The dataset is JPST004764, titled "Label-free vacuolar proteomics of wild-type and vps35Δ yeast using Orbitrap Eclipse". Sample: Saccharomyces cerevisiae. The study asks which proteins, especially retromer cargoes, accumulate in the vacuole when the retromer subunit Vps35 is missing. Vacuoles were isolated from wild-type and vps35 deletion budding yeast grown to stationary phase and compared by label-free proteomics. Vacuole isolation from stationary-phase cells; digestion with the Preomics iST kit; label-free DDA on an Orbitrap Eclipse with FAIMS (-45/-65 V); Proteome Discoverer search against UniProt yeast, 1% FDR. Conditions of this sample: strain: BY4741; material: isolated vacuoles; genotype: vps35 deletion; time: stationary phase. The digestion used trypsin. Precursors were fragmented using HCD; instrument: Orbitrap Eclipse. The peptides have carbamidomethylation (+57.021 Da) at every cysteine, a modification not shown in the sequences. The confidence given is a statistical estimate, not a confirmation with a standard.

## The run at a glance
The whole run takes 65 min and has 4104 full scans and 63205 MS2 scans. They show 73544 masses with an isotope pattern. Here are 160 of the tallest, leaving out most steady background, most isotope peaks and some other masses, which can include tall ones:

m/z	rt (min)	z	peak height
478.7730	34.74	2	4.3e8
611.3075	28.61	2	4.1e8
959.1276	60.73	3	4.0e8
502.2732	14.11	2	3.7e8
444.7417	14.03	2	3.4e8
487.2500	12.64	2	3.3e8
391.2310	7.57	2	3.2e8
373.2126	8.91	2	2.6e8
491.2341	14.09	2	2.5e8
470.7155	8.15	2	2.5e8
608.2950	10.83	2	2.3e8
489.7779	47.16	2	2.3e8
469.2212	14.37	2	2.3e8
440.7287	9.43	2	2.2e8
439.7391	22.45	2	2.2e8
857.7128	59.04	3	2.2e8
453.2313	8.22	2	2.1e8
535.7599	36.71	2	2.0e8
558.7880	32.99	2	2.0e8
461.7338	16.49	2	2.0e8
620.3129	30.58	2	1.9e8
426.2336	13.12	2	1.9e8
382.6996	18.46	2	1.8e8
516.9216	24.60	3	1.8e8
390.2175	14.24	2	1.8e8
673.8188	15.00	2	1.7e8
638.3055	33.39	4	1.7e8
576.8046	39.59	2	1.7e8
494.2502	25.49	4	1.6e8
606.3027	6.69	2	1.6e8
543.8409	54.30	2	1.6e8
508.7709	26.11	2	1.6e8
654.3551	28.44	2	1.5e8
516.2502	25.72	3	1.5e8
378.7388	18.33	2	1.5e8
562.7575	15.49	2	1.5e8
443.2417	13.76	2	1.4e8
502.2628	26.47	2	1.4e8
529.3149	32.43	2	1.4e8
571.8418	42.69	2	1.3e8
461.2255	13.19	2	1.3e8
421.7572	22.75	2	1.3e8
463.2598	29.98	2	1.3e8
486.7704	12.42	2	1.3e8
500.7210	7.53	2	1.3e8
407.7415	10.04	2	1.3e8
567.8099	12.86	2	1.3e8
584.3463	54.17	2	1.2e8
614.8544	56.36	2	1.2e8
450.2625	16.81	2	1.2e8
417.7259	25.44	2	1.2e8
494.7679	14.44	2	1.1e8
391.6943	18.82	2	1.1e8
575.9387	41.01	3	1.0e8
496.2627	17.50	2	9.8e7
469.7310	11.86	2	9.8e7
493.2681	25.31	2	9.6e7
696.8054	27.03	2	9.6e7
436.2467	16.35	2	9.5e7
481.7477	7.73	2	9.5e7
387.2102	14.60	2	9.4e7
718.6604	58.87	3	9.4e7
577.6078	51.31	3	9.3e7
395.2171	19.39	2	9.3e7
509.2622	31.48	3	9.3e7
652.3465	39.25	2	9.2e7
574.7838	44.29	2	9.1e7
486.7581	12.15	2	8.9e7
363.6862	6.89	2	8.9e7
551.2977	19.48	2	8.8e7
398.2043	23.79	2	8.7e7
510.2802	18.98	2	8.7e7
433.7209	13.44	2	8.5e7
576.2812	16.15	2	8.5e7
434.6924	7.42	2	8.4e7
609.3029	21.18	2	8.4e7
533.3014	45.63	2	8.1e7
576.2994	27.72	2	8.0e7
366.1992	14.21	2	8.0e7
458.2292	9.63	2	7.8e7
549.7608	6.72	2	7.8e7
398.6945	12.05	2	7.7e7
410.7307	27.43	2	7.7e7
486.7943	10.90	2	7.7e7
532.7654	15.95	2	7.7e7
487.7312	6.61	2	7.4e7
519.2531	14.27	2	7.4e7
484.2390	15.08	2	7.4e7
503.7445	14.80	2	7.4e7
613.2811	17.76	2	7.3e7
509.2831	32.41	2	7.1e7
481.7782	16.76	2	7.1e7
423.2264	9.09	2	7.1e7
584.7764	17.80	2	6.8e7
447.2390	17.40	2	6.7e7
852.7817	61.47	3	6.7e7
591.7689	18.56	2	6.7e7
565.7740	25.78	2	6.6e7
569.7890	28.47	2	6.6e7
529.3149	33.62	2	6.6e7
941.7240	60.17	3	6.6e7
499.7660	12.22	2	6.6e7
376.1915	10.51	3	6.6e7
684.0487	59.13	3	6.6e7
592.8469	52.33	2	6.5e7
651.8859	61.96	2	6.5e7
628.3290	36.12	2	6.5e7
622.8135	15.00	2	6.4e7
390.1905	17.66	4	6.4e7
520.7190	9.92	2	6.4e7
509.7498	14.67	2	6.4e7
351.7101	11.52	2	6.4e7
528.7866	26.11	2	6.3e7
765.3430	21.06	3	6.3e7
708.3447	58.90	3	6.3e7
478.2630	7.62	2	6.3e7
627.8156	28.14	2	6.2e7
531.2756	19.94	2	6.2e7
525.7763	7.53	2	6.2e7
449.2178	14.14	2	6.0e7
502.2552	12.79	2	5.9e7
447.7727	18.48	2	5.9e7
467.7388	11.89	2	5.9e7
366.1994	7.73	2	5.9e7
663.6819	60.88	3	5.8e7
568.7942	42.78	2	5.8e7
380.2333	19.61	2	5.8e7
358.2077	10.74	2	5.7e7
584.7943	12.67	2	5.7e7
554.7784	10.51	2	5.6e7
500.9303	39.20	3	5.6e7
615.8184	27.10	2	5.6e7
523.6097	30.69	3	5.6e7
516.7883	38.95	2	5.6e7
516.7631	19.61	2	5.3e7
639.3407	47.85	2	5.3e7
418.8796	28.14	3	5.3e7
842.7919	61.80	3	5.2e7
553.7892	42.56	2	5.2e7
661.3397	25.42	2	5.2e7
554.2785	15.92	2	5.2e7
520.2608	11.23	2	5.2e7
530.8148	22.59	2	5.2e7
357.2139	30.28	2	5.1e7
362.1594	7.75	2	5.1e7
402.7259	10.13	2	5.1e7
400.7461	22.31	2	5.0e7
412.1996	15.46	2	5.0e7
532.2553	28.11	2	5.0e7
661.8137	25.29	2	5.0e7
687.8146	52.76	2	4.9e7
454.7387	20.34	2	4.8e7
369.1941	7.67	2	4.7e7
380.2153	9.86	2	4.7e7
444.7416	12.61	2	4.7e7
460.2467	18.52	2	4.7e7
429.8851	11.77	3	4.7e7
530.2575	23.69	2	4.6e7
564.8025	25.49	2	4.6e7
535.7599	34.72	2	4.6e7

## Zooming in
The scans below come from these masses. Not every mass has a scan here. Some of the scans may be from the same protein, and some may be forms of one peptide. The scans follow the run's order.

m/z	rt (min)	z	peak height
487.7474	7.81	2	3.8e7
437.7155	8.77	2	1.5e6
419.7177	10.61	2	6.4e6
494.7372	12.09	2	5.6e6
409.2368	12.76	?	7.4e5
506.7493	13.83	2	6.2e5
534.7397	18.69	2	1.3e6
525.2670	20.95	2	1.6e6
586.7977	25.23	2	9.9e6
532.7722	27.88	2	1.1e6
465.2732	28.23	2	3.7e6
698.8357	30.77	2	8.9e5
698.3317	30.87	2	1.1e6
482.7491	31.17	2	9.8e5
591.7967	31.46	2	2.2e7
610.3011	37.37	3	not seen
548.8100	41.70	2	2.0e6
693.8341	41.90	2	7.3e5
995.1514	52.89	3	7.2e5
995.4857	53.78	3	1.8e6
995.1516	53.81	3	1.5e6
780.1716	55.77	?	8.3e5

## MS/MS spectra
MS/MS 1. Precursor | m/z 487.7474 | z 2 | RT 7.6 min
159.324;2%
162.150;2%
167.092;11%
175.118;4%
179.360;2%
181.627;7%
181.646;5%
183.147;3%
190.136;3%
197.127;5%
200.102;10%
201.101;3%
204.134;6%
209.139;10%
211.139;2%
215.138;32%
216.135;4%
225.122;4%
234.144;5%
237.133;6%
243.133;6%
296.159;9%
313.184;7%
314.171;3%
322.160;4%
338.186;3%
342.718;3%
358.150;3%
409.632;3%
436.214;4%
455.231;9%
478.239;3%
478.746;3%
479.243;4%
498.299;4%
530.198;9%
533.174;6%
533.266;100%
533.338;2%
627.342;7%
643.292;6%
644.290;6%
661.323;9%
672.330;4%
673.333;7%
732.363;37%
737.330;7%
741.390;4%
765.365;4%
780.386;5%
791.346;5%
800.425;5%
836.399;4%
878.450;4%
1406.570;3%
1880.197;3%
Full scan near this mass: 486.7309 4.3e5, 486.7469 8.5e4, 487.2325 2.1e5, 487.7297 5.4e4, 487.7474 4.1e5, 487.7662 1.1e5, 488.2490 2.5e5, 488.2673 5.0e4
What each peak is: y1 at 175.118, y4 at 436.214, y5 at 533.266, y6 at 661.323, y7 at 732.363, b2 at 243.133, b3 at 314.171, y6-H2O^2+ at 322.160, b2-H2O at 225.122, b3-H2O at 296.159, a2 at 215.138, parent-H2O^2+ at 478.746, internal-AQ at 200.102, internal-IAQ at 313.184
Assignment: EIAQPSSSR
Confidence in the match: 0.99
Next best: none
From: Small nuclear ribonucleoprotein-associated protein B (SMB1, P40018)

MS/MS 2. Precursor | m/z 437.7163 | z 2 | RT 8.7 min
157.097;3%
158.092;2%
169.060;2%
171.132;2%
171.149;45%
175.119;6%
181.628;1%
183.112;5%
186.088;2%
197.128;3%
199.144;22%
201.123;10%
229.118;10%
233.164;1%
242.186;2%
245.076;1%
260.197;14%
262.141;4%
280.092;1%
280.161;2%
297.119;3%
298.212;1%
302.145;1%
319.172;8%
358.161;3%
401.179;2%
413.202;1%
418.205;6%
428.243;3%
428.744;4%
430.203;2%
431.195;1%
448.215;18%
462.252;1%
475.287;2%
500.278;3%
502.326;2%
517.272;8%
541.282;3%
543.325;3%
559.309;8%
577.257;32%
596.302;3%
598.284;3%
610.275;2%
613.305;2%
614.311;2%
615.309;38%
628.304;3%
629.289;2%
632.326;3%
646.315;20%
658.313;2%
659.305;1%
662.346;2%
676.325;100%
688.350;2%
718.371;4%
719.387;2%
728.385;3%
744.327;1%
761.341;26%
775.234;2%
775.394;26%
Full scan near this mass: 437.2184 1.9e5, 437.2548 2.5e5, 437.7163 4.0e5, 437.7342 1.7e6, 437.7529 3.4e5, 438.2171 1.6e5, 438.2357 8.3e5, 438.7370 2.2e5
What each peak is: y1 at 175.119, y3 at 418.205, y4 at 517.272, y5 at 646.315, y6 at 761.341, b2 at 229.118, b3 at 358.161, y1-NH3 at 158.092, y3-NH3 at 401.179, y5-H2O at 628.304, y5-NH3 at 629.289, a2 at 201.123
Assignment: LDEVNER
Confidence in the match: 0.99
Next best: none
From: ATP-dependent molecular chaperone HSC82 (HSC82, P15108) (or a close relative)

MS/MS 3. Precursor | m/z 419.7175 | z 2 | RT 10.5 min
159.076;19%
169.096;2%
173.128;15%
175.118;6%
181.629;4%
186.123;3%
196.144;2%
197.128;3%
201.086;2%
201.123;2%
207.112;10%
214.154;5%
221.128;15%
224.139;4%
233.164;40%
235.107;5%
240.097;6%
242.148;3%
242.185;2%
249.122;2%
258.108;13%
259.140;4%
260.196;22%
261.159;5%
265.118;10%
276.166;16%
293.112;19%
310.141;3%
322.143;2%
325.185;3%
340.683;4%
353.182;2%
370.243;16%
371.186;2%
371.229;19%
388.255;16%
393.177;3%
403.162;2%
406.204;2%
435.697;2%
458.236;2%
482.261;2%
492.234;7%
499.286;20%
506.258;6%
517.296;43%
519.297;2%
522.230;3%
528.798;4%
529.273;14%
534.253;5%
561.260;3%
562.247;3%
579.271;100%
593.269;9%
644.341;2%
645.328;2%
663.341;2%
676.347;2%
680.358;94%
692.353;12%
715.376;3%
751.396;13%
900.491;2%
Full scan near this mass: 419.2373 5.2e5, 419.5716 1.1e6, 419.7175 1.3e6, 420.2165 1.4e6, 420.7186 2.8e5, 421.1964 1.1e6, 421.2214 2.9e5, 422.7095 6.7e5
What each peak is: y2 at 260.196, y3 at 388.255, y4 at 517.296, y5 at 680.358, y5^2+ at 340.683, y6 at 751.396, b2 at 159.076, b3 at 322.143, y2-H2O at 242.185, y3-H2O at 370.243, y3-NH3 at 371.229, y4-H2O at 499.286, internal-YEQI at 534.253
Assignment: SAYEQIK
Confidence in the match: 0.99
Next best: none
From: Protein FMP42 (FMP42, Q04991)

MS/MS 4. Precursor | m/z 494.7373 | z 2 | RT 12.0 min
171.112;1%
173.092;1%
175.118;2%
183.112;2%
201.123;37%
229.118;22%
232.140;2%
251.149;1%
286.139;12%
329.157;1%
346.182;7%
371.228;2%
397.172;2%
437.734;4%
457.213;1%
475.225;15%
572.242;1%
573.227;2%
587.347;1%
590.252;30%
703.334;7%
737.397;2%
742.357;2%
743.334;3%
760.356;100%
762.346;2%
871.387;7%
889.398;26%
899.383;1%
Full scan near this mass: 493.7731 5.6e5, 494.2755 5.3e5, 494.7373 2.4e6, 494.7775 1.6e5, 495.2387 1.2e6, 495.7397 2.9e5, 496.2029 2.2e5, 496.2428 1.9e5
What each peak is: y1 at 175.118, y2 at 232.140, y3 at 346.182, y4 at 475.225, y5 at 590.252, y6 at 703.334, y7 at 760.356, y8 at 889.398, b2 at 229.118, b3 at 286.139, y3-NH3 at 329.157, y4-H2O at 457.213, y5-H2O at 572.242, y5-NH3 at 573.227, y7-NH3 at 743.334, y8-H2O at 871.387, a2 at 201.123, internal-GL at 171.112
Assignment: VEGLDENGR
Confidence in the match: 0.99
Next best: none
From: Protein FMP42 (FMP42, Q04991)

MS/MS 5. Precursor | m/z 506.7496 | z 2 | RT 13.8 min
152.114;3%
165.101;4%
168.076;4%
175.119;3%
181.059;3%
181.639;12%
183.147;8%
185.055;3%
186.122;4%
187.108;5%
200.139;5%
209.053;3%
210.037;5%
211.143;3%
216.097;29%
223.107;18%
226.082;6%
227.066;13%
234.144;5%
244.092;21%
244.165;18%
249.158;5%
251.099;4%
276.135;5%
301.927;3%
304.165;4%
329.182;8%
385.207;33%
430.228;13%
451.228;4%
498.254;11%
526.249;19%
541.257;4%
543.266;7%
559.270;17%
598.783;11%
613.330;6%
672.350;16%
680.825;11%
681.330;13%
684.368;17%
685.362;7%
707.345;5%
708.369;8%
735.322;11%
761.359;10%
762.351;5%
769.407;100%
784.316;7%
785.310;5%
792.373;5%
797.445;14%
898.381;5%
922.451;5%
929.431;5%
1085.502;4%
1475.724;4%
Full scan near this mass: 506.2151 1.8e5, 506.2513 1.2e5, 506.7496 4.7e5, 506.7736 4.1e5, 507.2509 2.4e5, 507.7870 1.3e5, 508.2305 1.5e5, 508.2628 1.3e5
What each peak is: y2 at 244.165, y4 at 430.228, y5 at 559.270, y6 at 672.350, y7 at 769.407, y7^2+ at 385.207, b2 at 244.092, y5-H2O at 541.257, b2-H2O at 226.082, b2-NH3 at 227.066, a2 at 216.097, internal-PL-CO at 183.147, internal-PL at 211.143, internal-PLEGE at 526.249
Assignment: DQPLEGEPK
Confidence in the match: 0.99
Next best: none
From: Transcription initiation factor TFIID subunit 7 (TAF7, Q05021)

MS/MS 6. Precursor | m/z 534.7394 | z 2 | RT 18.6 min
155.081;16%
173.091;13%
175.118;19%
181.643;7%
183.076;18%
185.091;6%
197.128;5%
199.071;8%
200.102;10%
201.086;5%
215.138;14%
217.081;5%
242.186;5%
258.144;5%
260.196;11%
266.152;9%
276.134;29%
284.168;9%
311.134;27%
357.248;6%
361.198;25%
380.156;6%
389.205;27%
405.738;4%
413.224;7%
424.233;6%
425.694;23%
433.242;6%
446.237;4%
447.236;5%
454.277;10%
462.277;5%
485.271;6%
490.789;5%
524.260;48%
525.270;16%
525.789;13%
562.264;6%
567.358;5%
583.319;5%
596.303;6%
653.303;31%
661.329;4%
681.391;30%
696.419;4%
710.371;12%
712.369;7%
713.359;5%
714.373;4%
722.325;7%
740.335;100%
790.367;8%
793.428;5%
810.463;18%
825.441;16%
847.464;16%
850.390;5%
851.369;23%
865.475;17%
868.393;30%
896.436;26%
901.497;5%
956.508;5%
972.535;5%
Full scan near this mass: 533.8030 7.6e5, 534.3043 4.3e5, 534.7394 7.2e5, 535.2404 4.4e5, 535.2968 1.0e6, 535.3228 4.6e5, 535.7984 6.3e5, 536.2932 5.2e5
What each peak is: y1 at 175.118, y2 at 361.198, y3 at 524.260, y4 at 653.303, y5 at 740.335, y6 at 868.393, b2 at 201.086, y5-H2O at 722.325, y6-H2O at 850.390, y6-NH3 at 851.369, y6-H2O^2+ at 425.694, b2-H2O at 183.076, b3-H2O at 311.134, a2 at 173.091, internal-SE-H2O at 199.071, internal-AQ at 200.102, internal-SE at 217.081
Assignment: EAQSEYWR
Confidence in the match: 0.99
Next best: none
From: Protein-toxin resistance protein KTD1 (KTD1, P39548)

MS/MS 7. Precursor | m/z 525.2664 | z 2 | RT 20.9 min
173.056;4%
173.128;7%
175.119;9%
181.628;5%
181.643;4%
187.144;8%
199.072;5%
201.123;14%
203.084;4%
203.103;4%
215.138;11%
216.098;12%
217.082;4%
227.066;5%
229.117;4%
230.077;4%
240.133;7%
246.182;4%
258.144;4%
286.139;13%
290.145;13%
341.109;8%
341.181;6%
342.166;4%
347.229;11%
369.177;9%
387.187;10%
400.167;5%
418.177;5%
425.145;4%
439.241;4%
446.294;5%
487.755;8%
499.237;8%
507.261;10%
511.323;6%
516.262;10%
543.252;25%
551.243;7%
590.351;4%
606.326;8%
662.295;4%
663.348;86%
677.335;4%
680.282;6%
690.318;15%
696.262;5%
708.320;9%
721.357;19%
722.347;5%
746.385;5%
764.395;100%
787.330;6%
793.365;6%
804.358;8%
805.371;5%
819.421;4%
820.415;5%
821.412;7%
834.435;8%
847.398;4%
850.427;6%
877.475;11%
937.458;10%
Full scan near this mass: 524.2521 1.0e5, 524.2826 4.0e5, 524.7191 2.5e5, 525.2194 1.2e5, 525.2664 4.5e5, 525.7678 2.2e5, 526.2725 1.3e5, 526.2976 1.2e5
What each peak is: none
Assignment: unassigned

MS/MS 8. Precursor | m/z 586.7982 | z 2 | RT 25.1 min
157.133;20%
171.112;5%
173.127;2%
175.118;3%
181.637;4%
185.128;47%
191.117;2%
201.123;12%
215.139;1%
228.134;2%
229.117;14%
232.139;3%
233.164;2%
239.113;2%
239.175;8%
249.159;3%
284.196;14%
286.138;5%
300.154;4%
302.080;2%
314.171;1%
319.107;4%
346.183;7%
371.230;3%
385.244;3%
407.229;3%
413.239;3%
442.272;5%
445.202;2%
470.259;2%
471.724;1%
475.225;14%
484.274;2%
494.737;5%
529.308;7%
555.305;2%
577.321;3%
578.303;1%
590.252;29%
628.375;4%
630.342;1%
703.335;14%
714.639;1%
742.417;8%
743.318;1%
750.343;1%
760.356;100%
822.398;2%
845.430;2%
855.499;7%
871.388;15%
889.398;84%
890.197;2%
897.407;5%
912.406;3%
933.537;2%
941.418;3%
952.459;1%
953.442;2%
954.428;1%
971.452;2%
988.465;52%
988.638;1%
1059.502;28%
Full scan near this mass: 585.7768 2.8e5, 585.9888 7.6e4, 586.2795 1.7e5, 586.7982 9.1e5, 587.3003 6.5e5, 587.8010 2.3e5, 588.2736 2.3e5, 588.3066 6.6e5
Against scan 4, the neutral mass is about 184.12 Da heavier. Recurring here: scan 4's y1, y2, y3, y4, y5, y6, y7 and y8. Shifted by that mass: scan 4's b2 to 413.239 (b4 here), b3 to 470.259 (b5 here).
What each peak is: y1 at 175.118, y2 at 232.139, y3 at 346.183, y4 at 475.225, y5 at 590.252, y6 at 703.335, y7 at 760.356, y8 at 889.398, y8^2+ at 445.202, y9 at 988.465, y9^2+ at 494.737, y10 at 1059.502, b2 at 185.128, b3 at 284.196, b4 at 413.239, b5 at 470.259, y8-H2O at 871.388, a2 at 157.133, a4 at 385.244, internal-AV at 171.112, internal-VE-CO at 201.123, internal-VE at 229.117, internal-VEG at 286.138, internal-AVE at 300.154
Assignment: IAVEGLDENGR
Confidence in the match: 0.99
Next best: none
From: Protein FMP42 (FMP42, Q04991)

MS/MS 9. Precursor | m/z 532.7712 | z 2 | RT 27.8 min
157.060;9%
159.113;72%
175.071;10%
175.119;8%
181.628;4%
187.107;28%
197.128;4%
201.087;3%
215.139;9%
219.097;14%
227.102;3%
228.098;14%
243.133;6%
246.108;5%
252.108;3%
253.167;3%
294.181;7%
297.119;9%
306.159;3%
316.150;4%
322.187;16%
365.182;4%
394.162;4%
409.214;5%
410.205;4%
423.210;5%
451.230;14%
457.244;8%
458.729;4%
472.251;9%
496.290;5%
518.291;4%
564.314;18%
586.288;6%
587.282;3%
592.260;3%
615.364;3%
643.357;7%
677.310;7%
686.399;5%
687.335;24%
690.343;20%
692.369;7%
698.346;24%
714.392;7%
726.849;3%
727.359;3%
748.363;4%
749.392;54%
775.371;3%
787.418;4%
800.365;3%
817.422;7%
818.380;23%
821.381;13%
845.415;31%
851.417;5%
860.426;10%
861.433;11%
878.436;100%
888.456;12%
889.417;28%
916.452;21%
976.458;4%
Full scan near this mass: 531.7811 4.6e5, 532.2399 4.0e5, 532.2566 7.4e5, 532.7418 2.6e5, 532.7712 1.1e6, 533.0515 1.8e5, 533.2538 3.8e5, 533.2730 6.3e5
What each peak is: y1 at 175.119, y2 at 322.187, y3 at 451.230, y4 at 564.314, y5 at 692.369, y6 at 749.392, y7 at 878.436, b2 at 187.107, b3 at 316.150, y7-H2O at 860.426, a2 at 159.113, internal-LE-CO at 215.139, internal-LE at 243.133
Assignment: SVEGQLEFR
Confidence in the match: 0.99
Next best: none
From: ATP-dependent molecular chaperone HSC82 (HSC82, P15108) (or a close relative)

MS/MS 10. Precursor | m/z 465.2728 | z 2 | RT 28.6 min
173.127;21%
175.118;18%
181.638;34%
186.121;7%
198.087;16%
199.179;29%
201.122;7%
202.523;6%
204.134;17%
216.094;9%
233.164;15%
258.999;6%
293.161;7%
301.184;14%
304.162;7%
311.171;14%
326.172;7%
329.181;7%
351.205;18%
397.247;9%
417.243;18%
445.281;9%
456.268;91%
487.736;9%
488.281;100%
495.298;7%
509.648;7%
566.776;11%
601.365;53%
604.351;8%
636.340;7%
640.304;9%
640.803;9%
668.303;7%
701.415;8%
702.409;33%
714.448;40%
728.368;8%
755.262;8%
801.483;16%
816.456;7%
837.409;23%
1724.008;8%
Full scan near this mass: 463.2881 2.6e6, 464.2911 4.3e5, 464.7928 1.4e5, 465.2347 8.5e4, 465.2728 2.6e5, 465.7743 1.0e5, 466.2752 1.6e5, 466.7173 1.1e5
What each peak is: y1 at 175.118, y2 at 304.162, y3 at 417.243, y4 at 488.281, y5 at 601.365, y5^2+ at 301.184, y6 at 714.448, y7 at 801.483, b2 at 216.094, b3 at 329.181, b2-H2O at 198.087, b3-H2O at 311.171, b5-H2O at 495.298, parent-H2O^2+ at 456.268, internal-SL-CO at 173.127, internal-SL at 201.122
Assignment: QSLIAIER
Confidence in the match: 0.99
Next best: none
From: Protein FMP42 (FMP42, Q04991)

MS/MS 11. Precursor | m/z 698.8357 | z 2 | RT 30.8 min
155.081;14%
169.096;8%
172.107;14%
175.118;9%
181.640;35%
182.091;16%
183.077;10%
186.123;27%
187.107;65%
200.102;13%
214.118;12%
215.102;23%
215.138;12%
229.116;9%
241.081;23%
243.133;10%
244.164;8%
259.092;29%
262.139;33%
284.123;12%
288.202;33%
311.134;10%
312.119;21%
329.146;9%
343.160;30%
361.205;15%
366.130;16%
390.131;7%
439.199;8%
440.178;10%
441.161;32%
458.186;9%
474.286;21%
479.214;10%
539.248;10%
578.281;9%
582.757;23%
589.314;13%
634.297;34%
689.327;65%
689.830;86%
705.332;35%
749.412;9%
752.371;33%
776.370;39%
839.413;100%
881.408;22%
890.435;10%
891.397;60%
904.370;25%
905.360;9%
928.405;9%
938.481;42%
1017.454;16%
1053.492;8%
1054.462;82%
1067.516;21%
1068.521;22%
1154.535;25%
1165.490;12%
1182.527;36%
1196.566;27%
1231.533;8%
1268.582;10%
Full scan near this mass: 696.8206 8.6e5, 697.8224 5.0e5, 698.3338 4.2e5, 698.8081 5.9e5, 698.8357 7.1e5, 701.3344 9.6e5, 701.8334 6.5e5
What each peak is: y2 at 262.139, y3 at 361.205, y4 at 474.286, y5 at 589.314, y6 at 752.371, y7 at 839.413, y8 at 938.481, y9 at 1067.516, y10 at 1196.566, y11^2+ at 634.297, b2 at 200.102, b3 at 329.146, b4 at 458.186, b2-H2O at 182.091, b2-NH3 at 183.077, b3-H2O at 311.134, b3-NH3 at 312.119, b4-H2O at 440.178, b4-NH3 at 441.161, b5-H2O at 539.248, b8-H2O at 904.370, b8-NH3 at 905.360, b9-H2O at 1017.454, b11-H2O at 1231.533, a2 at 172.107, parent-H2O^2+ at 689.327, parent-NH3^2+ at 689.830, internal-VS-H2O at 169.096, internal-VS at 187.107, internal-VD at 215.102, internal-EV at 229.116, internal-EE-H2O at 241.081, internal-EE at 259.092, internal-SYD at 366.130, internal-EVSY at 479.214, y9 iso1 at 1068.521
Assignment: QAEEVSYDLVDK at M+1
Confidence in the match: 0.99
Next best: none
From: Transcription initiation factor TFIID subunit 7 (TAF7, Q05021)

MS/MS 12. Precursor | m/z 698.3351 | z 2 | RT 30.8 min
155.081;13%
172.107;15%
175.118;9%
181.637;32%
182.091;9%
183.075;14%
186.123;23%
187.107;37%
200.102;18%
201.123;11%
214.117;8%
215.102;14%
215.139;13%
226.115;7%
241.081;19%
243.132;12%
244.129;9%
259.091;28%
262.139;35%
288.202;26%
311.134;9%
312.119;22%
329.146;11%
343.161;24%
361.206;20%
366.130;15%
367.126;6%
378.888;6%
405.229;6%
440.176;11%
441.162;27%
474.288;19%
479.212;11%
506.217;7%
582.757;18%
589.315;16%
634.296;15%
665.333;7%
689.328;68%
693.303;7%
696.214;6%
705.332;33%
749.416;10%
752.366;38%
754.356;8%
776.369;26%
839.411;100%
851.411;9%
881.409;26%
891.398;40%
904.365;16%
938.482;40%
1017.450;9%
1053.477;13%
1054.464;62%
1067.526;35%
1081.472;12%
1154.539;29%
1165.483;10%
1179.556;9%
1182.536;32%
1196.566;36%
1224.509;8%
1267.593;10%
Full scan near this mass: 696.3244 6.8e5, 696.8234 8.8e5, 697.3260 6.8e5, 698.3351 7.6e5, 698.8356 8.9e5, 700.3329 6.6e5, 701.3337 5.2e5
What each peak is: y2 at 262.139, y3 at 361.206, y4 at 474.288, y5 at 589.315, y7 at 839.411, y8 at 938.482, y9 at 1067.526, y10 at 1196.566, y11 at 1267.593, y11^2+ at 634.296, b2 at 200.102, b3 at 329.146, y2-H2O at 244.129, y10-NH3 at 1179.556, b2-H2O at 182.091, b2-NH3 at 183.075, b3-H2O at 311.134, b3-NH3 at 312.119, b4-H2O at 440.176, b4-NH3 at 441.162, b8-H2O at 904.365, b9-H2O at 1017.450, a2 at 172.107, parent-H2O^2+ at 689.328, internal-VS at 187.107, internal-EE-H2O at 241.081, internal-EE at 259.091, internal-SYD at 366.130, internal-EVSY at 479.212
Assignment: QAEEVSYDLVDK
Confidence in the match: 0.99
Next best: none
From: Transcription initiation factor TFIID subunit 7 (TAF7, Q05021)
Likely co-fragmented peptide: DVQYDAACADLR/2 at m/z 698.81, with y1 at 175.118, b2 at 215.102, y2 at 288.202, b3 at 343.161, y6 at 705.332, y7 at 776.369, y8 at 891.398, y9 at 1054.464

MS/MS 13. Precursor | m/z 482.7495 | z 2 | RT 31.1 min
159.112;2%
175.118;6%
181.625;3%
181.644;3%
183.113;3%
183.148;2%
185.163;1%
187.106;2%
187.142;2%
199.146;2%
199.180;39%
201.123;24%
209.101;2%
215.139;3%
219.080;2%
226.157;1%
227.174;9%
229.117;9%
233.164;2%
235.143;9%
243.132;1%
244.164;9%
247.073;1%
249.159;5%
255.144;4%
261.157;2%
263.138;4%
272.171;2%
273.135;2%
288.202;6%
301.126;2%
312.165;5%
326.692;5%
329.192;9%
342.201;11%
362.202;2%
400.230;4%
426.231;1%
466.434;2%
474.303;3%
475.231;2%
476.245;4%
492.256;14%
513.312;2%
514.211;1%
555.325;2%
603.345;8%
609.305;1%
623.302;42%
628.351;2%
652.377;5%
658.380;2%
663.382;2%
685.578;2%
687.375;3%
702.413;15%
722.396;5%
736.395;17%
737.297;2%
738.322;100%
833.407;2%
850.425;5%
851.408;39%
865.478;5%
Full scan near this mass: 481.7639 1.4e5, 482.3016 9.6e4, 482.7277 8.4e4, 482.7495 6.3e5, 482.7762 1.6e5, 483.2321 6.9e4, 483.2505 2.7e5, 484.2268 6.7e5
What each peak is: y1 at 175.118, y2 at 272.171, y3 at 329.192, y4 at 492.256, y5 at 623.302, y6 at 738.322, y7 at 851.408, b2 at 227.174, b3 at 342.201, y2-NH3 at 255.144, y3-NH3 at 312.165, y4-NH3 at 475.231, y7-H2O at 833.407, a2 at 199.180, internal-LD-CO at 201.123, internal-DM-CO at 219.080, internal-LD at 229.117, internal-DM at 247.073
Assignment: ILDMYGPR
Confidence in the match: 0.99
Next best: none
From: Protein FMP42 (FMP42, Q04991)
Likely co-fragmented peptide: VYVESVLR/2 at m/z 482.78, with b2 at 263.138, y2 at 288.202, y4 at 474.303, y5 at 603.345, y6 at 702.413, y7 at 865.478

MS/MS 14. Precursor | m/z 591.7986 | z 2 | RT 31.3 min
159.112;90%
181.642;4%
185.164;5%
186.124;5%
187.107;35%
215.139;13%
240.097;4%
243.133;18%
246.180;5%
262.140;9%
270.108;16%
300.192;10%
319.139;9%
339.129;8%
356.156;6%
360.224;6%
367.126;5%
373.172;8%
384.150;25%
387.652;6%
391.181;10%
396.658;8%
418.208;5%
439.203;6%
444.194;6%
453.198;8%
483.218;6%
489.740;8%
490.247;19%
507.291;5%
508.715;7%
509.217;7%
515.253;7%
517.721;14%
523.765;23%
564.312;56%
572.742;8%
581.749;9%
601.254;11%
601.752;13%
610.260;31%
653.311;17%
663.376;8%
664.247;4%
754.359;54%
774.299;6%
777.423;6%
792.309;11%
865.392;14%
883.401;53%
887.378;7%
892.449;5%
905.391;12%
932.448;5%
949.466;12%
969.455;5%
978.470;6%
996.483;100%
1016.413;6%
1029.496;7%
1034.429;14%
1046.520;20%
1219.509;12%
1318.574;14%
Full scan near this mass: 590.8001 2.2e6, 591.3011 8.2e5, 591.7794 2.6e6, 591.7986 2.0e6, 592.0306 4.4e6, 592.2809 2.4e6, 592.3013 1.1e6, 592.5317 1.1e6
What each peak is: y2 at 262.140, y3 at 391.181, y4 at 490.247, y5 at 653.311, y6 at 754.359, y7 at 883.401, y8 at 996.483, b2 at 187.107, b3 at 300.192, y3-H2O at 373.172, y7-H2O at 865.392, y8-H2O at 978.470, y8-H2O^2+ at 489.740, a2 at 159.112, internal-LE-CO at 215.139, internal-LE at 243.133
Assignment: SVLETYVEDK
Confidence in the match: 0.99
Next best: none
From: Protein FMP42 (FMP42, Q04991)

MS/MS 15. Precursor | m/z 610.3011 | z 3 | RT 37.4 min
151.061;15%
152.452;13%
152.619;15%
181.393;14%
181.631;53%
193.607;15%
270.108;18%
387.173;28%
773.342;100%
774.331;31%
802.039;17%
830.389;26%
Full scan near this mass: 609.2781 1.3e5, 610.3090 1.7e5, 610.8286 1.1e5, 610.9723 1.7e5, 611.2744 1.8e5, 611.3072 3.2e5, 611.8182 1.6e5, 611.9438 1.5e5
What each peak is: y6 at 773.342, y6^2+ at 387.173, b9 at 830.389
Assignment: LIEGDTGSGIIPDEQER
Confidence in the match: 0.60
Next best: another sequence or form, 0.40
From: Protein FMP42 (FMP42, Q04991), if the peptide is right

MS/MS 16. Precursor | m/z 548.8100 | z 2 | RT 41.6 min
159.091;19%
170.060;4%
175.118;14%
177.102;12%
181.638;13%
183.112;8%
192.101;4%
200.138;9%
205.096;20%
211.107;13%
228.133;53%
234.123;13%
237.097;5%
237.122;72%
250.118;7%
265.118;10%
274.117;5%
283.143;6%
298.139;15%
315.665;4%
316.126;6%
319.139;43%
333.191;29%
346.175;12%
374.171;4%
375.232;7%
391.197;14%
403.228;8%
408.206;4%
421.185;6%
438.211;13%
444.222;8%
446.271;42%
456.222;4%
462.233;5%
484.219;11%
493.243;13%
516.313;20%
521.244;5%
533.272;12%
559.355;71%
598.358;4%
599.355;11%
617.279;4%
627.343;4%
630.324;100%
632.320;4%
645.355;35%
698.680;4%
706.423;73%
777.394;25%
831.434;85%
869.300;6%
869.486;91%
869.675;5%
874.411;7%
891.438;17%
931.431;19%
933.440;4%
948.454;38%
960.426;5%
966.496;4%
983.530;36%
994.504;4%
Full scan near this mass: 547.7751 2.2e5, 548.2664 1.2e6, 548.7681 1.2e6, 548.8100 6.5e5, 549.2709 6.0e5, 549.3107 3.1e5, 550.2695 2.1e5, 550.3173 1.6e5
What each peak is: y1 at 175.118, y3 at 375.232, y4 at 446.271, y5 at 559.355, y6 at 706.423, y7 at 869.486, y8 at 983.530, b2 at 228.133, b3 at 391.197, y8-NH3 at 966.496, b2-NH3 at 211.107, b3-NH3 at 374.171, b4-NH3 at 521.244, a2 at 200.138
Assignment: INYFIATVR
Confidence in the match: 0.99
Next best: none
From: Protein FMP42 (FMP42, Q04991)
Likely co-fragmented peptide: FGNFPAEWK/2 at m/z 548.27, with b2 at 205.096, b3 at 319.139, y2 at 333.191, y3 at 462.233, y4 at 533.272, y5 at 630.324, y6 at 777.394, y7 at 891.438, y8 at 948.454

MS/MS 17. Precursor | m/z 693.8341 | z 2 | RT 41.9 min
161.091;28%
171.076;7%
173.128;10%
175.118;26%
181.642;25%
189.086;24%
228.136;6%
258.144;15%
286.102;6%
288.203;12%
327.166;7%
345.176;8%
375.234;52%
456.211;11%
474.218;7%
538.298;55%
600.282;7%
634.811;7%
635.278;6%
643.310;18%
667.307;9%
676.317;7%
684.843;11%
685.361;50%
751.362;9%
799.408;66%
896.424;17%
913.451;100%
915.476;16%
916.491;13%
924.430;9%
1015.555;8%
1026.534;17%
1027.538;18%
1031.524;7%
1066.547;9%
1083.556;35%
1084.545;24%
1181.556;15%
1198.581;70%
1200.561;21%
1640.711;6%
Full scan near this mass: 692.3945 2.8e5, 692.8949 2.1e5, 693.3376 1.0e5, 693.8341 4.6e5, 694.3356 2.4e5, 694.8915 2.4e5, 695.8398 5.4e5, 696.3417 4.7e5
What each peak is: y1 at 175.118, y2 at 288.203, y3 at 375.234, y4 at 538.298, y5 at 685.361, y6 at 799.408, y7 at 913.451, y8 at 1026.534, y9 at 1083.556, y10 at 1198.581, y11^2+ at 643.310, b2 at 189.086, b5 at 474.218, y7-NH3 at 896.424, y10-NH3 at 1181.556, b2-H2O at 171.076, b3-H2O at 286.102, b5-H2O at 456.211, a2 at 161.091, internal-LN at 228.136, y8 iso1 at 1027.538
Assignment: TSN(deam)GLNNFYSIR
Confidence in the match: 0.98
Next best: none
From: Protein-toxin resistance protein KTD1 (KTD1, P39548)

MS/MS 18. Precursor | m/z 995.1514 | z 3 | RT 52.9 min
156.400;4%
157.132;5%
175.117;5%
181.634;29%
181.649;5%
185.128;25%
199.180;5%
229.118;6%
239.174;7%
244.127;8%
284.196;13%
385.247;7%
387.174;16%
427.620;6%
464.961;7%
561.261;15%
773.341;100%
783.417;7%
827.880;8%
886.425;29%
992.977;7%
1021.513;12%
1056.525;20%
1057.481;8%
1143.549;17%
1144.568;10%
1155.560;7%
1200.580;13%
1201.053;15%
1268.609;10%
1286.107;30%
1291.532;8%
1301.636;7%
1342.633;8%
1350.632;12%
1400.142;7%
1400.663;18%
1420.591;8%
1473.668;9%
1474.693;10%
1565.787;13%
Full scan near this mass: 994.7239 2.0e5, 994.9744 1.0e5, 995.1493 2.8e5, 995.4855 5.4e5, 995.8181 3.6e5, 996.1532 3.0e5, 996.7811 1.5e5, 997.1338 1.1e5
Against scan 8, the neutral mass is about 1810.85 Da heavier. The peaks in common include scan 8's b2, b3 and y1. Moved by the same mass, divided by the ion's charge: scan 8's y8^2+ to 1350.632 (y25^2+ here), y9^2+ to 1400.142 (y26^2+ here).
What each peak is: y1 at 175.117, y4 at 561.261, y6 at 773.341, y6^2+ at 387.174, y7 at 886.425, y9 at 1056.525, y10 at 1143.549, y11 at 1200.580, y12 at 1301.636, y14 at 1473.668, y19^2+ at 1021.513, y22^2+ at 1201.053, y24^2+ at 1286.107, y25^2+ at 1350.632, y26^2+ at 1400.142, b2 at 185.128, b3 at 284.196, b11 at 1155.560, b20^2+ at 992.977, a2 at 157.132, internal-VE at 229.118
Assignment: IAVEGLDEN(deam)GRLIEGDTGSGIIPDEQER
Confidence in the match: 0.95
Next best: none
From: Protein FMP42 (FMP42, Q04991)

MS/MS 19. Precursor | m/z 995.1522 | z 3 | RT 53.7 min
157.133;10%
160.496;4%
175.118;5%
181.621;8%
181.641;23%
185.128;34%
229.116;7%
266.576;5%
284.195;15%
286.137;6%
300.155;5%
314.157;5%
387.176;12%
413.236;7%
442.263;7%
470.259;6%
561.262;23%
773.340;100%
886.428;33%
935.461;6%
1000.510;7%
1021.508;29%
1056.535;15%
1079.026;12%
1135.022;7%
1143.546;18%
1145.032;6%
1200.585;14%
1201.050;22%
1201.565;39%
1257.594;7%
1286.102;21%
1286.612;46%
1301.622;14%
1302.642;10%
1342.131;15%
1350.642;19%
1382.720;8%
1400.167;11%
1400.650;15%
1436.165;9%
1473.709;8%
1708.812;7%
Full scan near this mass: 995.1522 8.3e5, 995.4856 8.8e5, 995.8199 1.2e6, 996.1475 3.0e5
Same precursor as scan 18. Shared peaks include scan 18's y10, y11, y12, y19^2+, y22^2+, y24^2+, y25^2+ and y26^2+.
What each peak is: y1 at 175.118, y4 at 561.262, y6 at 773.340, y6^2+ at 387.176, y7 at 886.428, y9 at 1056.535, y10 at 1143.546, y11 at 1200.585, y12 at 1301.622, y14 at 1473.709, y19^2+ at 1021.508, y20^2+ at 1079.026, y22^2+ at 1201.050, y23^2+ at 1257.594, y24^2+ at 1286.102, y25^2+ at 1350.642, y26^2+ at 1400.167, b2 at 185.128, b3 at 284.195, b4 at 413.236, b5 at 470.259, y21-NH3^2+ at 1135.022, y25-NH3^2+ at 1342.131, a2 at 157.133, a5 at 442.263, internal-VE at 229.116, internal-VEG at 286.137, internal-AVE at 300.155, y24^2+ iso1 at 1286.612
Assignment: IAVEGLDEN(deam)GRLIEGDTGSGIIPDEQER
Confidence in the match: 0.98
Next best: none
From: Protein FMP42 (FMP42, Q04991)

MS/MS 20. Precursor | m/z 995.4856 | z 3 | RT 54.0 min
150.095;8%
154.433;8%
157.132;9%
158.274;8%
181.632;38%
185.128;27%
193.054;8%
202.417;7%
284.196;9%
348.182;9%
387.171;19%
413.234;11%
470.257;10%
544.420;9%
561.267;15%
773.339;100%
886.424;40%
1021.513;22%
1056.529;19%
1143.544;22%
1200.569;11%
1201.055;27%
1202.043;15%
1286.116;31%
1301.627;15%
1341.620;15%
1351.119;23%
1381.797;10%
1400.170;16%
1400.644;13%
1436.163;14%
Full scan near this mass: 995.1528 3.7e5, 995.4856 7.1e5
What each peak is: y4 at 561.267, y6 at 773.339, y6^2+ at 387.171, y7 at 886.424, y9 at 1056.529, y10 at 1143.544, y11 at 1200.569, y12 at 1301.627, y19^2+ at 1021.513, y22^2+ at 1201.055, y24^2+ at 1286.116, y26^2+ at 1400.170, b2 at 185.128, b3 at 284.196, b4 at 413.234, b5 at 470.257, y25-H2O^2+ at 1341.620, a2 at 157.132
Assignment: IAVEGLDEN(deam)GRLIEGDTGSGIIPDEQER at M+1
Confidence in the match: 0.90
Next best: none
From: Protein FMP42 (FMP42, Q04991)

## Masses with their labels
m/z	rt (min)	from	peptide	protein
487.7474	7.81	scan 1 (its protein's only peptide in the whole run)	EIAQPSSSR	SMB1 (rests on one peptide)
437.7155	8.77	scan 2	LDEVNER	HSC82 (or a close relative)
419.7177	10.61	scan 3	SAYEQIK	FMP42
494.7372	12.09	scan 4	VEGLDENGR	FMP42
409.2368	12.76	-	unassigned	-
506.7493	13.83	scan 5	DQPLEGEPK	TAF7
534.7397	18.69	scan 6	EAQSEYWR	KTD1
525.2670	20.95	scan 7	unassigned	-
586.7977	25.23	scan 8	IAVEGLDENGR	FMP42
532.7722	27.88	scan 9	SVEGQLEFR	HSC82 (or a close relative)
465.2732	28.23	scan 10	QSLIAIER	FMP42
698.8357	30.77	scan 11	QAEEVSYDLVDK at M+1	TAF7
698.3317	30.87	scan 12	QAEEVSYDLVDK	TAF7
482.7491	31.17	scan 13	ILDMYGPR	FMP42
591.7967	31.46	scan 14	SVLETYVEDK	FMP42
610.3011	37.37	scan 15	LIEGDTGSGIIPDEQER (uncertain)	FMP42, if the peptide is right
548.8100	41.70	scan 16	INYFIATVR	FMP42
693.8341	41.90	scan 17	TSN(deam)GLNNFYSIR	KTD1
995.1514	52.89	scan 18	IAVEGLDEN(deam)GRLIEGDTGSGIIPDEQER	FMP42
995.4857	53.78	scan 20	IAVEGLDEN(deam)GRLIEGDTGSGIIPDEQER at M+1	FMP42
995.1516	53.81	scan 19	IAVEGLDEN(deam)GRLIEGDTGSGIIPDEQER	FMP42
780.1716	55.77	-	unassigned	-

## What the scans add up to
- Scans 2 and 9: 2 peptides of ATP-dependent molecular chaperone HSC82 (HSC82, P15108). These scans cover residues 160-166 and 306-314 of its 705 residues. Each could also come from a close relative.
- Scans 3, 4, 8, 10, 13, 14, 16, 18, 19 and 20: 8 peptides of Protein FMP42 (FMP42, Q04991). These scans cover residues 84-91, 220-255, 269-278, 294-300 and 318-326 of its 504 residues. Scan 15 may belong here too.
- Scans 5, 11 and 12: 2 peptides of Transcription initiation factor TFIID subunit 7 (TAF7, Q05021). These scans cover residues 16-24 and 302-313 of its 590 residues.
- Scans 6 and 17: 2 peptides of Protein-toxin resistance protein KTD1 (KTD1, P39548). These scans cover residues 189-200 and 218-225 of its 234 residues.